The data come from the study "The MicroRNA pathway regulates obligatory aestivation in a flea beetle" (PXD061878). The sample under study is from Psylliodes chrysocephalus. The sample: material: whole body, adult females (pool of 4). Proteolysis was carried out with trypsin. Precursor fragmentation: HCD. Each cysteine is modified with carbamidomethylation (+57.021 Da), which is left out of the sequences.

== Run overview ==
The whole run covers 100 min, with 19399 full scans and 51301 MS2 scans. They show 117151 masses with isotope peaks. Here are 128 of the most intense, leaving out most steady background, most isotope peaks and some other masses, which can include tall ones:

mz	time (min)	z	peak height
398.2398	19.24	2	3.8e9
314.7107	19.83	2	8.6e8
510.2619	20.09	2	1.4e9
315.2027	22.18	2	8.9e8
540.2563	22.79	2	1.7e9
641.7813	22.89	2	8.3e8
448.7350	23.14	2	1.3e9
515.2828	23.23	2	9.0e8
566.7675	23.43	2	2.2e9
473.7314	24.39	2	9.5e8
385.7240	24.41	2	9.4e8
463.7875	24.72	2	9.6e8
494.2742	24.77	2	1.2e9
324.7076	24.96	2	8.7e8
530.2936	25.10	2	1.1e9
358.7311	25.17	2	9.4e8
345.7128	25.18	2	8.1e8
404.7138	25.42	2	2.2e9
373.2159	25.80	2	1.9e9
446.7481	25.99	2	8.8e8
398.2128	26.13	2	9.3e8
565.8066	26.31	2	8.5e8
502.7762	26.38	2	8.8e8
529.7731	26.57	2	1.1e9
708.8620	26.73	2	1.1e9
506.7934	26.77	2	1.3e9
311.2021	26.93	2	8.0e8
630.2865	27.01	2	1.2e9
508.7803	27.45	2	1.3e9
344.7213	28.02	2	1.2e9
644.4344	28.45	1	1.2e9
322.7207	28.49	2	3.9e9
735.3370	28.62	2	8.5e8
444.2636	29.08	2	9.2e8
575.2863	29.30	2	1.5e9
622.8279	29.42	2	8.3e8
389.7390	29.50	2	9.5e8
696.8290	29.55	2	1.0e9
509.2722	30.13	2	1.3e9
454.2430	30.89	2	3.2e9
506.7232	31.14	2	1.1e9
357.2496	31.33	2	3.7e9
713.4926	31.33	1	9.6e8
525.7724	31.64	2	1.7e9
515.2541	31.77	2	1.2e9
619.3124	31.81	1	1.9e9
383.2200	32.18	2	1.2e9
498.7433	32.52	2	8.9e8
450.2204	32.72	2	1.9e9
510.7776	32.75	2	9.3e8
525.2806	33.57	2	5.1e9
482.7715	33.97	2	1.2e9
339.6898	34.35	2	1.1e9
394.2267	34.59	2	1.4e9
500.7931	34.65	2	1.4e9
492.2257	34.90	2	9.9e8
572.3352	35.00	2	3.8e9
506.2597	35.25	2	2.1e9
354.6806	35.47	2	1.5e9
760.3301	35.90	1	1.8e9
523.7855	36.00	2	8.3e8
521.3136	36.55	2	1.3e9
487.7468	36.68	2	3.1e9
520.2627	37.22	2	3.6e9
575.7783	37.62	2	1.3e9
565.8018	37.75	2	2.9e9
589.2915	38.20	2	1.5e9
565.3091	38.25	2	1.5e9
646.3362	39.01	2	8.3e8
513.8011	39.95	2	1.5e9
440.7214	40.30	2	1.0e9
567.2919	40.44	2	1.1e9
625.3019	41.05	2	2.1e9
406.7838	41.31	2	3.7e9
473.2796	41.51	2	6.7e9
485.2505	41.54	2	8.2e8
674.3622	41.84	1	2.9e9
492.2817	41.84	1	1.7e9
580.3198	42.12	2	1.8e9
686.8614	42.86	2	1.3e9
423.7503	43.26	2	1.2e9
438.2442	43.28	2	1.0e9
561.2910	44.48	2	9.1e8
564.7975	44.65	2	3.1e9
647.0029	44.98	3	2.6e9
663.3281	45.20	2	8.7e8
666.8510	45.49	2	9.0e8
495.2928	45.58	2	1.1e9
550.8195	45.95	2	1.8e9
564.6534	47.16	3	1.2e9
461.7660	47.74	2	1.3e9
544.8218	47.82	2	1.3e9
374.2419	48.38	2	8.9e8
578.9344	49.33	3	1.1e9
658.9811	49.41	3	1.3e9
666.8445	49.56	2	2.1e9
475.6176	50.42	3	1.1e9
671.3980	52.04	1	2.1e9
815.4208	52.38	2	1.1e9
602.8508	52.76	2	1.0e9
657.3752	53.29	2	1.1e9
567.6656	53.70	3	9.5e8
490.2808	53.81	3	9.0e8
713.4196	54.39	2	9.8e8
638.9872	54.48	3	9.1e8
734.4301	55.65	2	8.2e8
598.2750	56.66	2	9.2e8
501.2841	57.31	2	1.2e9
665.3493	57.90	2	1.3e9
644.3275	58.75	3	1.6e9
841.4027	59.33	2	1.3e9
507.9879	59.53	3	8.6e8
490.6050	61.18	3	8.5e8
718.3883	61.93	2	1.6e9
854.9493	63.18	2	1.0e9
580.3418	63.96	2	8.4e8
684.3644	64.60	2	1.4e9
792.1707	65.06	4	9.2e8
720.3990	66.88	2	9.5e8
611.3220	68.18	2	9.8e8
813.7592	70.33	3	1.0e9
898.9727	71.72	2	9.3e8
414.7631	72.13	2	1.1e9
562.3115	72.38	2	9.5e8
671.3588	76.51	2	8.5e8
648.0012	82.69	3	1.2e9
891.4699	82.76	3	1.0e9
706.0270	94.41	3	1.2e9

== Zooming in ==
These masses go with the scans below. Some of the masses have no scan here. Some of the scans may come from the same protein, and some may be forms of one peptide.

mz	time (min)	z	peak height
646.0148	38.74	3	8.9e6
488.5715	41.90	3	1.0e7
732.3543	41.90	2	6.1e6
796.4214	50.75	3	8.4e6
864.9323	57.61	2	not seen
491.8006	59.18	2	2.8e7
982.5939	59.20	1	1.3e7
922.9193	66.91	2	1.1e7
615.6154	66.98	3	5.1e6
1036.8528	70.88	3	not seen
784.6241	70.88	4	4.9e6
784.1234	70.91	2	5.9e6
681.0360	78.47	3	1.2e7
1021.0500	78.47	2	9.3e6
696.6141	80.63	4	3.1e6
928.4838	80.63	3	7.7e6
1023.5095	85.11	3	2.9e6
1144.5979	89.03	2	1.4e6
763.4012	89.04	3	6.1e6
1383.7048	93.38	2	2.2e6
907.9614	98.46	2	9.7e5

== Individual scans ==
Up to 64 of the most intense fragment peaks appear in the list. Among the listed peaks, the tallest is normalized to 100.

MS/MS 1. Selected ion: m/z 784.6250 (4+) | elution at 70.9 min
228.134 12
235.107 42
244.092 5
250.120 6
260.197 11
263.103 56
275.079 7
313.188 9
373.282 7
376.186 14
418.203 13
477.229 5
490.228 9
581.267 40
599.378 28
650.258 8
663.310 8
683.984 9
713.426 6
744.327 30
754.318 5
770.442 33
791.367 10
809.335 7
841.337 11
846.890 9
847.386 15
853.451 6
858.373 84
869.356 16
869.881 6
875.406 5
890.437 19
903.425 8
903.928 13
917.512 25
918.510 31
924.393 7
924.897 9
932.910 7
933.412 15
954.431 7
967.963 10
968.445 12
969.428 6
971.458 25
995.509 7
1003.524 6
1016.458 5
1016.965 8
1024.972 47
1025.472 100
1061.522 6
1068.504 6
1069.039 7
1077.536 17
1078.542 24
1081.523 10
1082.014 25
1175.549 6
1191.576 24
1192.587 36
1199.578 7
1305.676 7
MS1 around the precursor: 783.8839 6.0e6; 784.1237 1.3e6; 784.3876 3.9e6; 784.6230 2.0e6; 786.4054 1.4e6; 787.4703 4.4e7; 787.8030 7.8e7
Annotated peaks: 313.188 is b3, 418.203 is y3, 477.229 is y7-H2O^2, 581.267 is y4, 744.327 is y5, 841.337 is y6-NH3, 846.890 is b15^2, 847.386 is b15^2 isotope, 858.373 is y6, 903.425 is b16^2, 903.928 is b16^2 isotope, 954.431 is y7-NH3, 971.458 is y7, 1016.458 is b18-NH3^2, 1016.965 is b18-NH3^2 isotope, 1024.972 is b18^2, 1025.472 is b18^2 isotope, 1081.523 is b19^2, 1199.578 is y9
Proposed peptide: LAQMCGMHIVVHADELQDLINYYQDR isolated at M+3
Conf.: 0.90

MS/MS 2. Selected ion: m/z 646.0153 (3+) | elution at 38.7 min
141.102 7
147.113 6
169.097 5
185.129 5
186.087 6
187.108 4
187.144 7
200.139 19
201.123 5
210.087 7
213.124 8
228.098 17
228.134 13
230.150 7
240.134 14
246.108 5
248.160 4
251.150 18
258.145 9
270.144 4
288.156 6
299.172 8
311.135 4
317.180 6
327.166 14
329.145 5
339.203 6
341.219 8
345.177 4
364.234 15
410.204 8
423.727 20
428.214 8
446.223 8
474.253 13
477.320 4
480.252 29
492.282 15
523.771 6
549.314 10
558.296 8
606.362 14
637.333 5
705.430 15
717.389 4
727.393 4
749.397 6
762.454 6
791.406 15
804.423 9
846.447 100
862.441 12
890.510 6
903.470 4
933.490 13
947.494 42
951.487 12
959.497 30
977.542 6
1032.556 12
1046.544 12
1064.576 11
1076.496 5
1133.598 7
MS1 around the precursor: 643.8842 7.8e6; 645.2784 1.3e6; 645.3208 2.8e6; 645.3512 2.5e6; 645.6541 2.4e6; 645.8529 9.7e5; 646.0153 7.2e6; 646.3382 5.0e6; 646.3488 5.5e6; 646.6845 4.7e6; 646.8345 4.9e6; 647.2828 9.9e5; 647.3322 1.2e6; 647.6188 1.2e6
Annotated peaks: 147.113 is y1, 230.150 is y2-H2O, 248.160 is y2, 251.150 is b2, 364.234 is b3, 477.320 is b4, 480.252 is y9^2, 492.282 is y4, 523.771 is y10^2, 606.362 is b5, 705.430 is b6, 762.454 is b7, 791.406 is y7, 862.441 is y8, 890.510 is b8, 903.470 is y17-NH3^2, 959.497 is y9, 977.542 is b9
Proposed peptide: LHIIEVGQSPAGNQPFTK
Conf.: 0.99
Another precursor seems to contribute: ASSVTPAEGLFGR, 2+, precursor 646.33. Ions: 246.108 is b3, 345.177 is b4, 446.223 is b5, 549.314 is y5, 749.397 is y7, 846.447 is y8, 947.494 is y9, 1133.598 is y11

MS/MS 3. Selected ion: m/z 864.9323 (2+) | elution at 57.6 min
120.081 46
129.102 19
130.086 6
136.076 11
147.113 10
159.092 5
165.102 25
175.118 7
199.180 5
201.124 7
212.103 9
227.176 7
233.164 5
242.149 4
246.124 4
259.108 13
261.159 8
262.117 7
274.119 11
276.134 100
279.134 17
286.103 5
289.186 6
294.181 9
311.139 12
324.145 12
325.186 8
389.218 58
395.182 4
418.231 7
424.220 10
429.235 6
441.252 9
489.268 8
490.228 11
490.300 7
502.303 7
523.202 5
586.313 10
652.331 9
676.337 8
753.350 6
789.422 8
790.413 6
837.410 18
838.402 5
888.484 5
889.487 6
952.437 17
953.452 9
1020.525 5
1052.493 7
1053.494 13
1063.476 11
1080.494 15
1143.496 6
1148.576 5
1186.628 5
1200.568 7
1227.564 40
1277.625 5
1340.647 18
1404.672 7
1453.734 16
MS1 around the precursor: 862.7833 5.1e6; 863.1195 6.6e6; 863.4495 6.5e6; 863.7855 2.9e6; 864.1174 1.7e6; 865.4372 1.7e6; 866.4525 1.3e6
Annotated peaks: 120.081 is imm. F, 129.102 is y1-H2O, 130.086 is y1-NH3, 136.076 is imm. Y, 147.113 is y1, 199.180 is LL-CO internal, 201.124 is y2-NH3, 227.176 is LL internal, 233.164 is LF-CO internal, 242.149 is QL internal, 259.108 is b2-NH3, 261.159 is LF internal, 276.134 is b2, 289.186 is y3, 389.218 is b3, 418.231 is y4, 489.268 is y5, 502.303 is b4, 652.331 is y6, 837.410 is y8, 952.437 is y9, 1063.476 is y10-NH3, 1080.494 is y10, 1227.564 is y11, 1340.647 is y12, 1453.734 is y13
Proposed peptide: FQLLFQN[Deamidated]GQYAEAAK
Conf.: 0.98

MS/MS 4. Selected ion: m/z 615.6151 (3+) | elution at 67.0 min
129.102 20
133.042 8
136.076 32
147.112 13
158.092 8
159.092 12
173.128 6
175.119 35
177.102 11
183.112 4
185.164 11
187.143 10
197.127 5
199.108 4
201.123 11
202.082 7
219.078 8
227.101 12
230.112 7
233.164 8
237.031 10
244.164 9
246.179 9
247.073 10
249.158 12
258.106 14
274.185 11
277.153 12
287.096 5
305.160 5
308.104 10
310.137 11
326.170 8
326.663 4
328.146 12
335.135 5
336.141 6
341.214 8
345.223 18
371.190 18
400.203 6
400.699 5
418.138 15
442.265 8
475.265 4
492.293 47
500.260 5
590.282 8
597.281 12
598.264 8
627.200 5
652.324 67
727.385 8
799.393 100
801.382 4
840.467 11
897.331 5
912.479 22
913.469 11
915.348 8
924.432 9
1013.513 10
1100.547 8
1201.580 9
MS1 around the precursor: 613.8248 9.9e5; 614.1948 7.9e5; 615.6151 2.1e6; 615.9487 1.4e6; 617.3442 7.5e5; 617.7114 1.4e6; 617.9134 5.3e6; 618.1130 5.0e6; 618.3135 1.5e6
Annotated peaks: 133.042 is imm. C(cam), 158.092 is y1-NH3, 175.119 is y1, 199.108 is PE-CO internal, 219.078 is a2, 227.101 is PE internal, 247.073 is b2, 274.185 is y2, 287.096 is DGN internal, 308.104 is FC internal, 310.137 is PET-H2O internal, 326.663 is y5^2, 328.146 is PET internal, 345.223 is y3, 400.203 is y6^2, 418.138 is b4, 475.265 is y4-NH3, 492.293 is y4, 627.200 is b6-NH3, 652.324 is y5, 799.393 is y6, 912.479 is y7, 915.348 is b9-H2O, 1013.513 is y8, 1100.547 is y9, 1201.580 is y10
Proposed peptide: MDGNPETSTLFCFAVR
Conf.: 0.99

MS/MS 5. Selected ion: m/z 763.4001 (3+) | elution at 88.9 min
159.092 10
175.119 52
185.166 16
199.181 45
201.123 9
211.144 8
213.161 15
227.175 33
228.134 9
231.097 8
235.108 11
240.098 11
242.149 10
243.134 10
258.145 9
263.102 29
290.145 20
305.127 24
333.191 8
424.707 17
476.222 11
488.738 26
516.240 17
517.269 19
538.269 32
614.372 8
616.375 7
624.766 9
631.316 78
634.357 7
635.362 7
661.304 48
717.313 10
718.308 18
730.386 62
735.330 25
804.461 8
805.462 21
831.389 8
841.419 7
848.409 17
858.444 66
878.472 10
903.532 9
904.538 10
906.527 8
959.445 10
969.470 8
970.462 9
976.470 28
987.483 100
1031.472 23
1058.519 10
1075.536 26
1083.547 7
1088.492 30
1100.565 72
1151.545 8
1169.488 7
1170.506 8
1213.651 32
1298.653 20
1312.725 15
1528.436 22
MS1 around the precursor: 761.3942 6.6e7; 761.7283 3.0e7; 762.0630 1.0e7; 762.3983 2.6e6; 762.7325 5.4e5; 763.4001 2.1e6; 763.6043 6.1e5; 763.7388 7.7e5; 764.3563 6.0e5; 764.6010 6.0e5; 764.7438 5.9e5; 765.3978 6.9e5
Annotated peaks: 175.119 is y1, 185.166 is VL-CO internal, 199.181 is LI-CO internal, 213.161 is VL internal, 227.175 is LI internal, 228.134 is QV internal, 235.108 is a2, 242.149 is IQ internal, 243.134 is IE internal, 263.102 is b2, 290.145 is y2, 517.269 is y4, 631.316 is y5, 717.313 is b7-H2O, 718.308 is b7-NH3, 730.386 is y6, 735.330 is b7, 831.389 is b8-NH3, 841.419 is y7-NH3, 848.409 is b8, 858.444 is y7, 959.445 is b9-NH3, 969.470 is y8-H2O, 970.462 is y8-NH3, 976.470 is b9, 987.483 is y8, 1058.519 is b10-NH3, 1075.536 is b10, 1083.547 is y9-NH3, 1100.565 is y9, 1213.651 is y10, 1312.725 is y11
Proposed peptide: FDVNTSAIQVLIEQVNNLDR
Conf.: 0.99

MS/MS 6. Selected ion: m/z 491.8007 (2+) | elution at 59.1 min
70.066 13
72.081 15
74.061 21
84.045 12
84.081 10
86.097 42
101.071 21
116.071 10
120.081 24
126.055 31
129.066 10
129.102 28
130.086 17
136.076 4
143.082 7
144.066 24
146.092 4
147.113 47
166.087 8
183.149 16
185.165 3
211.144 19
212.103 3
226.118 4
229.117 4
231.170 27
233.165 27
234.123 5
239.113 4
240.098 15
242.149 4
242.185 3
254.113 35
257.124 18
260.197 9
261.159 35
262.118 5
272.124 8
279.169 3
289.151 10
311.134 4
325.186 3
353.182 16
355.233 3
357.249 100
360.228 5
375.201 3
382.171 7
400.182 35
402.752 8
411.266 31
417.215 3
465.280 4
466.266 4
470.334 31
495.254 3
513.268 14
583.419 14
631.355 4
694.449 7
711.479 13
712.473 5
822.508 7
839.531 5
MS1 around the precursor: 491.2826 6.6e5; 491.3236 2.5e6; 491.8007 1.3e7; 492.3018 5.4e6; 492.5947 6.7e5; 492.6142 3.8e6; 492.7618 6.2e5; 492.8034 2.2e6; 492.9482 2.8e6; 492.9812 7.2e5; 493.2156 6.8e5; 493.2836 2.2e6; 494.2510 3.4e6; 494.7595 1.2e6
Annotated peaks: 70.066 is imm. P, 74.061 is imm. T, 84.045 is imm. Q-NH3, 84.081 is imm. K-NH3, 86.097 is imm. L/I, 101.071 is imm. Q, 116.071 is a1, 129.102 is y1-H2O, 130.086 is y1-NH3, 144.066 is b1, 147.113 is y1, 183.149 is LP-CO internal, 211.144 is LP internal, 242.149 is QL internal, 242.185 is y2-H2O, 254.113 is b2-H2O, 257.124 is QQ internal, 260.197 is y2, 272.124 is b2, 355.233 is QLL internal, 357.249 is y3, 382.171 is b3-H2O, 400.182 is b3, 470.334 is y4, 495.254 is b4-H2O, 513.268 is b4, 583.419 is y5, 694.449 is y6-NH3, 711.479 is y6, 822.508 is y7-NH3, 839.531 is y7
Proposed peptide: [Acetyl]-TQQLLPIK
Conf.: 0.99

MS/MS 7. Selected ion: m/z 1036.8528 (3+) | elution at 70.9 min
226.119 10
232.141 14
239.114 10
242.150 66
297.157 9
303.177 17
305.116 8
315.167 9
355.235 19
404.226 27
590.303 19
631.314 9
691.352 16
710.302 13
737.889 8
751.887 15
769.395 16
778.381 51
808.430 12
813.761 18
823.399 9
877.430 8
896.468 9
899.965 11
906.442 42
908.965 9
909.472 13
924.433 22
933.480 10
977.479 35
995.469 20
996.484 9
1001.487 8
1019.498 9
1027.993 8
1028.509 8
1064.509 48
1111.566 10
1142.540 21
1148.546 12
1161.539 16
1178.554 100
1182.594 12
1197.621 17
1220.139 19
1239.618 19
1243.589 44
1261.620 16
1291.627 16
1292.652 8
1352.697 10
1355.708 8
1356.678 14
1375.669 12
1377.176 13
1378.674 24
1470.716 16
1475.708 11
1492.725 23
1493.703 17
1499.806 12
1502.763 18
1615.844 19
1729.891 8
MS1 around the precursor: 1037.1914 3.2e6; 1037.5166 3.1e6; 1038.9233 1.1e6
Annotated peaks: 242.150 is AGI internal, 355.235 is LQL internal, 710.302 is y6, 769.395 is b14^2, 823.399 is y7, 896.468 is b7, 924.433 is y8, 933.480 is b17^2, 995.469 is y9, 1111.566 is b9, 1142.540 is y10, 1182.594 is b10, 1239.618 is b11, 1243.589 is y11, 1352.697 is b12, 1356.678 is y12, 1470.716 is y13
Proposed peptide: FQEHLQLTNAGINATNITFATLTMESDK
Conf.: 0.99

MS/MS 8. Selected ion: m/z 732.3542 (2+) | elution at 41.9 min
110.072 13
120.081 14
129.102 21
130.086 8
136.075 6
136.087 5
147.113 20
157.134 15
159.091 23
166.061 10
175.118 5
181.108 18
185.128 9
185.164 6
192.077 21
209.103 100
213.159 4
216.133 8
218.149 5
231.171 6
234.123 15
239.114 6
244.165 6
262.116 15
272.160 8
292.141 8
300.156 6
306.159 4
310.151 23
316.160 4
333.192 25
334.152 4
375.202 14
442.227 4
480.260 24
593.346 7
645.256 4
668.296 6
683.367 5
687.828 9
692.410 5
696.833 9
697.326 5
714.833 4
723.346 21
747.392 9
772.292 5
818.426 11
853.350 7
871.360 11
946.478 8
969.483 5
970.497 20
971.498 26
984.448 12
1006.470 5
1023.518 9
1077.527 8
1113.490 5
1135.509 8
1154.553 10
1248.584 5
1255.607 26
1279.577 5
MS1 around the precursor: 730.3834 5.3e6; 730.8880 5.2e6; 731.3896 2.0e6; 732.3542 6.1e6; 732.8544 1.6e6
Annotated peaks: 110.072 is imm. H, 120.081 is imm. F, 129.102 is y1-H2O, 130.086 is y1-NH3, 147.113 is y1, 159.091 is imm. W, 181.108 is a2, 185.164 is VI-CO internal, 209.103 is b2, 213.159 is VI internal, 239.114 is HT internal, 292.141 is b3-H2O, 306.159 is FW-CO internal, 310.151 is b3, 333.192 is y2, 334.152 is FW internal, 480.260 is y3, 593.346 is y4, 687.828 is y11-H2O^2, 692.410 is y5, 696.833 is y11^2, 723.346 is p-H2O^2, 772.292 is b7, 853.350 is b8-H2O, 871.360 is b8, 984.448 is b9, 1023.518 is y8, 1154.553 is y9, 1255.607 is y10
Proposed peptide: AHTMSEDVIFWK
Conf.: 0.99

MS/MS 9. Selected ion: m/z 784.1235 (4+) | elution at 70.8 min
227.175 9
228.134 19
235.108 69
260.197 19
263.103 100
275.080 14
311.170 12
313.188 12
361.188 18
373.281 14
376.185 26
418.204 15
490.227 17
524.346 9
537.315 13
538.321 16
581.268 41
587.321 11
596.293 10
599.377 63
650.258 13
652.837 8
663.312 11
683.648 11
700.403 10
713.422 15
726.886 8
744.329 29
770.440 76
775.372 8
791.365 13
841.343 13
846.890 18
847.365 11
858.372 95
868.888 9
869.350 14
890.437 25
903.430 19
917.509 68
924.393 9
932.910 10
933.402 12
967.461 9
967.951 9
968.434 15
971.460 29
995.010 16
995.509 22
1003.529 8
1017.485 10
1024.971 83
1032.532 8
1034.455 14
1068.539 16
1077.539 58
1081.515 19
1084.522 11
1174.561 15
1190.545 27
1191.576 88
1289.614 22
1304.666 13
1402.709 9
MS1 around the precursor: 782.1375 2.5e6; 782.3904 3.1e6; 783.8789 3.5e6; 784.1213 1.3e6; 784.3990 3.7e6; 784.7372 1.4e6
Annotated peaks: 313.188 is b3, 418.204 is y3, 581.268 is y4, 683.648 is b18^3, 744.329 is y5, 841.343 is y6-NH3, 846.890 is b15^2, 858.372 is y6, 903.430 is b16^2, 967.461 is b17^2, 971.460 is y7, 1024.971 is b18^2, 1081.515 is b19^2
Proposed peptide: LAQMCGMHIVVHADELQDLINYYQDR isolated at M+1
Conf.: 0.90

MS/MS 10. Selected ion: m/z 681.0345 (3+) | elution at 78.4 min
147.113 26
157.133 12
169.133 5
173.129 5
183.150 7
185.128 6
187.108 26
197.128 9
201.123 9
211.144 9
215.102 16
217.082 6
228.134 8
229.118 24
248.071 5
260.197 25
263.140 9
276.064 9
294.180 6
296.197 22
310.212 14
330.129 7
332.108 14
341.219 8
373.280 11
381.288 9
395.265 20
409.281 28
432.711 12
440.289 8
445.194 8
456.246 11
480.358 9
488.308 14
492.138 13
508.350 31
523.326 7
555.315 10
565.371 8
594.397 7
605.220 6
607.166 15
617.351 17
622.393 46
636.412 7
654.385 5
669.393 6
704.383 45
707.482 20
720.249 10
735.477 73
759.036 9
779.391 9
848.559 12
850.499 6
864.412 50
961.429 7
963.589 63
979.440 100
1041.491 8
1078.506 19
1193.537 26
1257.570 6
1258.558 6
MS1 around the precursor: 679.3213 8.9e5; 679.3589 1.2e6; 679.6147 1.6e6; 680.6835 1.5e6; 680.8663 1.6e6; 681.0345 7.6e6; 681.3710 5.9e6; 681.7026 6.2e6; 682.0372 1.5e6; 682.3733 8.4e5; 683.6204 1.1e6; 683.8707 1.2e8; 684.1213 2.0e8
Annotated peaks: 147.113 is y1, 169.133 is PV-CO internal, 183.150 is a2, 187.108 is DV-CO internal, 197.128 is PV internal, 201.123 is LD-CO internal, 211.144 is b2, 215.102 is DV internal, 217.082 is SE internal, 228.134 is GGL internal, 229.118 is LD internal, 248.071 is CS internal, 260.197 is y2, 276.064 is DC internal, 296.197 is PVV internal, 310.212 is b3, 330.129 is DVD internal, 332.108 is SED internal, 341.219 is GGLL internal, 373.280 is y3, 381.288 is a4, 395.265 is PVVV internal, 409.281 is b4, 432.711 is y7^2, 445.194 is SEDI internal, 480.358 is a5, 488.308 is y4, 492.138 is DCSE internal, 508.350 is b5, 565.371 is b6, 594.397 is a7, 617.351 is y5, 622.393 is b7, 704.383 is y6, 707.482 is a8, 735.477 is b8, 848.559 is b9, 864.412 is y7, 961.429 is y8-H2O, 963.589 is b10, 979.440 is y8, 1078.506 is y9, 1193.537 is y10
Proposed peptide: LPVVVGGLLDVDCSEDIIK
Conf.: 0.99

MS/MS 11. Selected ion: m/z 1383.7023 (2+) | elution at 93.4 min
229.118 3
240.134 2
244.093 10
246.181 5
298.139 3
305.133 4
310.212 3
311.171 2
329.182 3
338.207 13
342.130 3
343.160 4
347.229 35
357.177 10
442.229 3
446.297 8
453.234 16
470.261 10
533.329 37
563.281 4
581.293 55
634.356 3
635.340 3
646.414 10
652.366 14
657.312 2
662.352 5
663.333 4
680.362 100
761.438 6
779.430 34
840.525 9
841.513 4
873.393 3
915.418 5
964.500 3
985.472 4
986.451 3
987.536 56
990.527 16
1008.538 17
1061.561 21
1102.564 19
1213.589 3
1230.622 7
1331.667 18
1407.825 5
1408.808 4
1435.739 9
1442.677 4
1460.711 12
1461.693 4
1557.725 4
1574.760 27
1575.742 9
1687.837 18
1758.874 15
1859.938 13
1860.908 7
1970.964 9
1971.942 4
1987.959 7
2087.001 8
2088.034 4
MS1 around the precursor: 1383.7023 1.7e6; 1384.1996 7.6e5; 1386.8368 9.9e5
Annotated peaks: 229.118 is ID internal, 244.093 is DQ internal, 246.181 is y2, 310.212 is a3, 311.171 is VQT-H2O internal, 329.182 is VQT internal, 338.207 is b3, 342.130 is DPE internal, 343.160 is DQV internal, 347.229 is y3, 357.177 is IDQ internal, 442.229 is DQVV internal, 446.297 is y4, 453.234 is b4, 470.261 is LIDQ internal, 533.329 is y5, 563.281 is b5-H2O, 581.293 is b5, 646.414 is y6, 652.366 is a6, 662.352 is b6-H2O, 663.333 is b6-NH3, 680.362 is b6, 761.438 is y7, 779.430 is b7, 987.536 is y9, 990.527 is b9-H2O, 1008.538 is b9, 1061.561 is b10-H2O, 1102.564 is y10, 1213.589 is y11-NH3, 1230.622 is y11, 1331.667 is y12, 1435.739 is b13, 1460.711 is y13, 1557.725 is y14-NH3, 1574.760 is y14, 1687.837 is y15, 1758.874 is y16, 1859.938 is y17, 1970.964 is y18-NH3
Proposed peptide: [Gln->pyro-Glu]-QLIDQVVQTALNETQDPEDISVTVK
Conf.: 0.99

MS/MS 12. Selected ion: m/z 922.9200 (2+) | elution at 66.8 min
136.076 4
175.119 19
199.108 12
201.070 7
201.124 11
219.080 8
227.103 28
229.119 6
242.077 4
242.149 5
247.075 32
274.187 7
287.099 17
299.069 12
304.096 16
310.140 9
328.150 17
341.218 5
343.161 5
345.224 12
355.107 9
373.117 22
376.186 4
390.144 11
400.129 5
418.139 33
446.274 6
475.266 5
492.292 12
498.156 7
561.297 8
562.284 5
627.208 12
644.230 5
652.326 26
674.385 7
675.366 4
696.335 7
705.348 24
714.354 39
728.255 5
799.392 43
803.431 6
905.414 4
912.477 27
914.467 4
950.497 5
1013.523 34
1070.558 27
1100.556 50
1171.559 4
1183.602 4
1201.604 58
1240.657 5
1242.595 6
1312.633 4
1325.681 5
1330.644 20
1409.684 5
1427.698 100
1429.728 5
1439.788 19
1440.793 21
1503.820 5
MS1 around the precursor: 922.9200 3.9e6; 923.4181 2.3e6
The same neutral mass as scan 4, at another charge and at about the same time. Recurring here: scan 4's y3, y4, y5, y6, y7, y8, y9 and y10.
Annotated peaks: 175.119 is y1, 199.108 is PE-CO internal, 219.080 is a2, 227.103 is PE internal, 247.075 is b2, 274.187 is y2, 287.099 is DGN internal, 304.096 is b3, 310.140 is PET-H2O internal, 328.150 is PET internal, 345.224 is y3, 390.144 is a4, 400.129 is b4-H2O, 418.139 is b4, 475.266 is y4-NH3, 492.292 is y4, 627.208 is b6-NH3, 644.230 is b6, 652.326 is y5, 705.348 is y12-H2O^2, 714.354 is y12^2, 728.255 is b7-NH3, 799.392 is y6, 912.477 is y7, 1013.523 is y8, 1100.556 is y9, 1183.602 is y10-H2O, 1201.604 is y10, 1312.633 is y11-H2O, 1330.644 is y11, 1409.684 is y12-H2O, 1427.698 is y12
Proposed peptide: MDGNPETSTLFCFAVR
Conf.: 0.99

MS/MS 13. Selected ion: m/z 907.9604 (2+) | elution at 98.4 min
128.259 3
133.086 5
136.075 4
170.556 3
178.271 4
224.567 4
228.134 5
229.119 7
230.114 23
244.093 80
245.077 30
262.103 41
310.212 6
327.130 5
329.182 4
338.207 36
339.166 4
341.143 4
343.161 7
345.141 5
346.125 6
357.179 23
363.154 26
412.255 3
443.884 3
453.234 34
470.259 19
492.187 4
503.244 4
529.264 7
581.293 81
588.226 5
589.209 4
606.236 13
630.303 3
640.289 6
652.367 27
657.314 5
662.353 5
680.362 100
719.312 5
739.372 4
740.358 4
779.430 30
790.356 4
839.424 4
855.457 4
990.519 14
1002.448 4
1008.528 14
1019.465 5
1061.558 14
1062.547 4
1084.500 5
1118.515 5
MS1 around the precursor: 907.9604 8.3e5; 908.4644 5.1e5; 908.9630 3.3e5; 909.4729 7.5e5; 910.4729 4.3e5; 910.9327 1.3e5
Annotated peaks: 228.134 is QV internal, 229.119 is ID internal, 230.114 is QT internal, 244.093 is y2-H2O, 245.077 is y2-NH3, 262.103 is y2, 329.182 is VQT internal, 338.207 is b3-NH3, 343.161 is DQV internal, 345.141 is y3-H2O, 346.125 is y3-NH3, 357.179 is IDQ internal, 363.154 is y3, 453.234 is b4-NH3, 470.259 is b4, 492.187 is y4, 581.293 is b5-NH3, 588.226 is y5-H2O, 589.209 is y5-NH3, 606.236 is y5, 680.362 is b6-NH3, 719.312 is y6, 779.430 is b7-NH3, 790.356 is y7, 1002.448 is y9-NH3, 1008.528 is b9-NH3, 1019.465 is y9, 1118.515 is y10
Proposed peptide: QLIDQVVQTALNETQD
Conf.: 0.99

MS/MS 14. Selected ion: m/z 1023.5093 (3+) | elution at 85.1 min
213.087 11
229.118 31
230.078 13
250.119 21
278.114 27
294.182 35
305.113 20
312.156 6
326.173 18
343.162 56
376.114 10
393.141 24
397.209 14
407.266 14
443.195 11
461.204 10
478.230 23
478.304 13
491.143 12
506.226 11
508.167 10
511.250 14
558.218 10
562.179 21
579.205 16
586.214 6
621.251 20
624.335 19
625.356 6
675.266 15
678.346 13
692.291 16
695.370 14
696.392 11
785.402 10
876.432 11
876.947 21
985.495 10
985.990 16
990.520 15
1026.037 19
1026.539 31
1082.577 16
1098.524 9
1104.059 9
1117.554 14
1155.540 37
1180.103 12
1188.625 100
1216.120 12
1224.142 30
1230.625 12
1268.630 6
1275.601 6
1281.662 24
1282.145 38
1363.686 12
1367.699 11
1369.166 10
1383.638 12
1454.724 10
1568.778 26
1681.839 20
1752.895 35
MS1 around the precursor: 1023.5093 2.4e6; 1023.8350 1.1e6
Annotated peaks: 213.087 is PD internal, 229.118 is b2, 230.078 is DN internal, 250.119 is NY-CO internal, 278.114 is NY internal, 294.182 is y2, 326.173 is PDI internal, 343.162 is b3, 393.141 is DNY internal, 397.209 is APDI internal, 407.266 is y3, 478.230 is a4, 478.304 is y4, 506.226 is b4, 508.167 is DNYD internal, 511.250 is PDIAN internal, 621.251 is b5, 624.335 is PDIANI internal, 675.266 is b6-NH3, 692.291 is b6, 876.947 is y15^2, 990.520 is y17^2, 1026.037 is y18^2, 1026.539 is y18^2 isotope, 1082.577 is y19^2, 1117.554 is y9, 1180.103 is y21-NH3^2, 1188.625 is y21^2, 1224.142 is y22^2, 1230.625 is y10, 1281.662 is y23^2, 1367.699 is y11, 1454.724 is y12, 1568.778 is y13, 1681.839 is y14, 1752.895 is y15
Proposed peptide: LDNYDAPDIANIAINSHLYEEAFAIFK isolated at M+1
Conf.: 0.99

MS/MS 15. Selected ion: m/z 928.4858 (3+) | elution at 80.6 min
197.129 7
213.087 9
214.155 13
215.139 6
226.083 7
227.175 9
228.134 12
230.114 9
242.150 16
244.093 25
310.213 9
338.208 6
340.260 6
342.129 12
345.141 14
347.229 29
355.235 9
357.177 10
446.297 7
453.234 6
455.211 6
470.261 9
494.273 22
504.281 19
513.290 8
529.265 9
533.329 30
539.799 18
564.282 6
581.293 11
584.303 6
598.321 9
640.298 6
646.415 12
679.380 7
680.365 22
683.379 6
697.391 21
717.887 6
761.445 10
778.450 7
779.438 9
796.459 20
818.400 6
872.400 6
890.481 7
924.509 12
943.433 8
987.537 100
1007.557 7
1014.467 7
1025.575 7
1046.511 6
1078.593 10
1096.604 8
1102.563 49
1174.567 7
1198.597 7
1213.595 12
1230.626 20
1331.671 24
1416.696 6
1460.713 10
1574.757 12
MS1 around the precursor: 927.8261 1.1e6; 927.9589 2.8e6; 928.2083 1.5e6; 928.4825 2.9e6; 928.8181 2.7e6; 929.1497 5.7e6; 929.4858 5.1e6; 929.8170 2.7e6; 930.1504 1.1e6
Compared with scan 11, the neutral mass is about 17.05 Da heavier. The peaks in common include that scan's y6, y7, y9, y10, y11, y12, y13 and y14. Moved by the same mass: that scan's b6 to 697.391, b7 to 796.459, b9 to 1025.575.
Annotated peaks: 213.087 is DP internal, 214.155 is a2, 215.139 is y4-NH3^2, 227.175 is LI internal, 228.134 is QV internal, 230.114 is QT internal, 242.150 is b2, 244.093 is DQ internal, 338.208 is b3-NH3, 342.129 is DPE internal, 345.141 is NET internal, 347.229 is y3, 355.235 is b3, 357.177 is IDQ internal, 446.297 is y4, 453.234 is b4-NH3, 455.211 is PEDI internal, 470.261 is b4, 494.273 is y9^2, 533.329 is y5, 581.293 is b5-NH3, 598.321 is b5, 646.415 is y6, 679.380 is b6-H2O, 680.365 is b6-NH3, 697.391 is b6, 761.445 is y7, 778.450 is b7-H2O, 779.438 is b7-NH3, 796.459 is b7, 890.481 is y8, 924.509 is b8, 987.537 is y9, 1007.557 is b9-H2O, 1025.575 is b9, 1078.593 is b10-H2O, 1096.604 is b10, 1102.563 is y10, 1213.595 is y11-NH3, 1230.626 is y11, 1331.671 is y12, 1460.713 is y13, 1574.757 is y14
Proposed peptide: QLIDQVVQTALNETQDPEDISVTVK
Conf.: 0.99

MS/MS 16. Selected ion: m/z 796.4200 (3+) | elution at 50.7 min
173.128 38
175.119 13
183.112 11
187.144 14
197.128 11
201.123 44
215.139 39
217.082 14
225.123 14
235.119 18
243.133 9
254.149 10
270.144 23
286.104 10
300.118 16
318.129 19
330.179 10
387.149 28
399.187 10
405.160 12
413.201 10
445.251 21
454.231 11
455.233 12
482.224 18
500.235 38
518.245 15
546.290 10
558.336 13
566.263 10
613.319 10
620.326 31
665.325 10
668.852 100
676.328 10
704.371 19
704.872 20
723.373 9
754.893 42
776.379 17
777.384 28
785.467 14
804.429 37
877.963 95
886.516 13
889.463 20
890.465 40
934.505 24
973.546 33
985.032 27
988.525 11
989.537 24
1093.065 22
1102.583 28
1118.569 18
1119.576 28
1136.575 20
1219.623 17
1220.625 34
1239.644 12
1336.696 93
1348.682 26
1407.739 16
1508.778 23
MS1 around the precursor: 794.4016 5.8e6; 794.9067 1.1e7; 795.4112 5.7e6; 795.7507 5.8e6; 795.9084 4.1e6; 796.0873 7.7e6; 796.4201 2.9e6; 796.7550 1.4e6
Annotated peaks: 173.128 is a2, 175.119 is y1, 183.112 is b2-H2O, 187.144 is TI-CO internal, 197.128 is TI-H2O internal, 201.123 is b2, 215.139 is TI internal, 217.082 is SE internal, 235.119 is PH internal, 270.144 is b3-H2O, 300.118 is SET-H2O internal, 318.129 is SET internal, 399.187 is b4-H2O, 405.160 is SSET internal, 445.251 is y4, 500.235 is b5-H2O, 518.245 is b5, 558.336 is y5, 613.319 is b6-H2O, 620.326 is y12^2, 668.852 is y13^2, 704.371 is y14^2, 704.872 is y14^2 isotope, 754.893 is y15^2, 785.467 is y8, 804.429 is y16^2, 877.963 is y17^2, 886.516 is y9, 934.505 is y18^2, 973.546 is y10, 985.032 is y19^2, 1093.065 is y21^2, 1102.583 is y11, 1136.575 is y22^2, 1239.644 is y12, 1336.696 is y13, 1407.739 is y14, 1508.778 is y15
Proposed peptide: ISSETIFVTAPHESTGGIIGVNR isolated at M+2
Conf.: 0.99

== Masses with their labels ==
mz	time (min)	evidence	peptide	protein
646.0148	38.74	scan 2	LHIIEVGQSPAGNQPFTK	Clathrin heavy chain (A0A9P0GDL2)
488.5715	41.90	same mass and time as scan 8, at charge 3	AHTMSEDVIFWK	Clathrin heavy chain (A0A9P0GDL2)
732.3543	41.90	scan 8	AHTMSEDVIFWK	Clathrin heavy chain (A0A9P0GDL2)
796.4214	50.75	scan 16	ISSETIFVTAPHESTGGIIGVNR isolated at M+2	Clathrin heavy chain (A0A9P0GDL2)
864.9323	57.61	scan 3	FQLLFQN[Deamidated]GQYAEAAK	Clathrin heavy chain (A0A9P0GDL2)
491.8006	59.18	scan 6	[Acetyl]-TQQLLPIK	Clathrin heavy chain (A0A9P0GDL2)
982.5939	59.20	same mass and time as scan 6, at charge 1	[Acetyl]-TQQLLPIK	Clathrin heavy chain (A0A9P0GDL2)
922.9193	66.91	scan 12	MDGNPETSTLFCFAVR	Clathrin heavy chain (A0A9P0GDL2)
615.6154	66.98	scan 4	MDGNPETSTLFCFAVR	Clathrin heavy chain (A0A9P0GDL2)
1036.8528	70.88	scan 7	FQEHLQLTNAGINATNITFATLTMESDK	Clathrin heavy chain (A0A9P0GDL2)
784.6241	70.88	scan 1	LAQMCGMHIVVHADELQDLINYYQDR isolated at M+3	Clathrin heavy chain (A0A9P0GDL2)
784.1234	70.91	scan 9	LAQMCGMHIVVHADELQDLINYYQDR isolated at M+1	Clathrin heavy chain (A0A9P0GDL2)
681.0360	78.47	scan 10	LPVVVGGLLDVDCSEDIIK	Clathrin heavy chain (A0A9P0GDL2)
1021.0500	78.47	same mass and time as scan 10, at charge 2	LPVVVGGLLDVDCSEDIIK	Clathrin heavy chain (A0A9P0GDL2)
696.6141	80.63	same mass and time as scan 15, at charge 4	QLIDQVVQTALNETQDPEDISVTVK	Clathrin heavy chain (A0A9P0GDL2)
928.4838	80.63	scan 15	QLIDQVVQTALNETQDPEDISVTVK	Clathrin heavy chain (A0A9P0GDL2)
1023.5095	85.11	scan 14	LDNYDAPDIANIAINSHLYEEAFAIFK isolated at M+1	Clathrin heavy chain (A0A9P0GDL2)
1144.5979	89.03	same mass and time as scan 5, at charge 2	FDVNTSAIQVLIEQVNNLDR	Clathrin heavy chain (A0A9P0GDL2)
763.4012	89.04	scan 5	FDVNTSAIQVLIEQVNNLDR	Clathrin heavy chain (A0A9P0GDL2)
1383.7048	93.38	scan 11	[Gln->pyro-Glu]-QLIDQVVQTALNETQDPEDISVTVK	Clathrin heavy chain (A0A9P0GDL2)
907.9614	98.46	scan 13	QLIDQVVQTALNETQD	Clathrin heavy chain (A0A9P0GDL2)

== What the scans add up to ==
- Scans 1, 2, 3, 4, 5, 6, 7, 8, 9, 10, 11, 12, 13, 14, 15 and 16: 13 peptides of Clathrin heavy chain (PSYICH_LOCUS11920, A0A9P0GDL2). These scans cover residues 2-37, 108-119, 213-228, 235-252, 305-327, 375-389, 819-837, 976-1000, 1054-1080, 1082-1101 and 1275-1300 of its 1684 residues.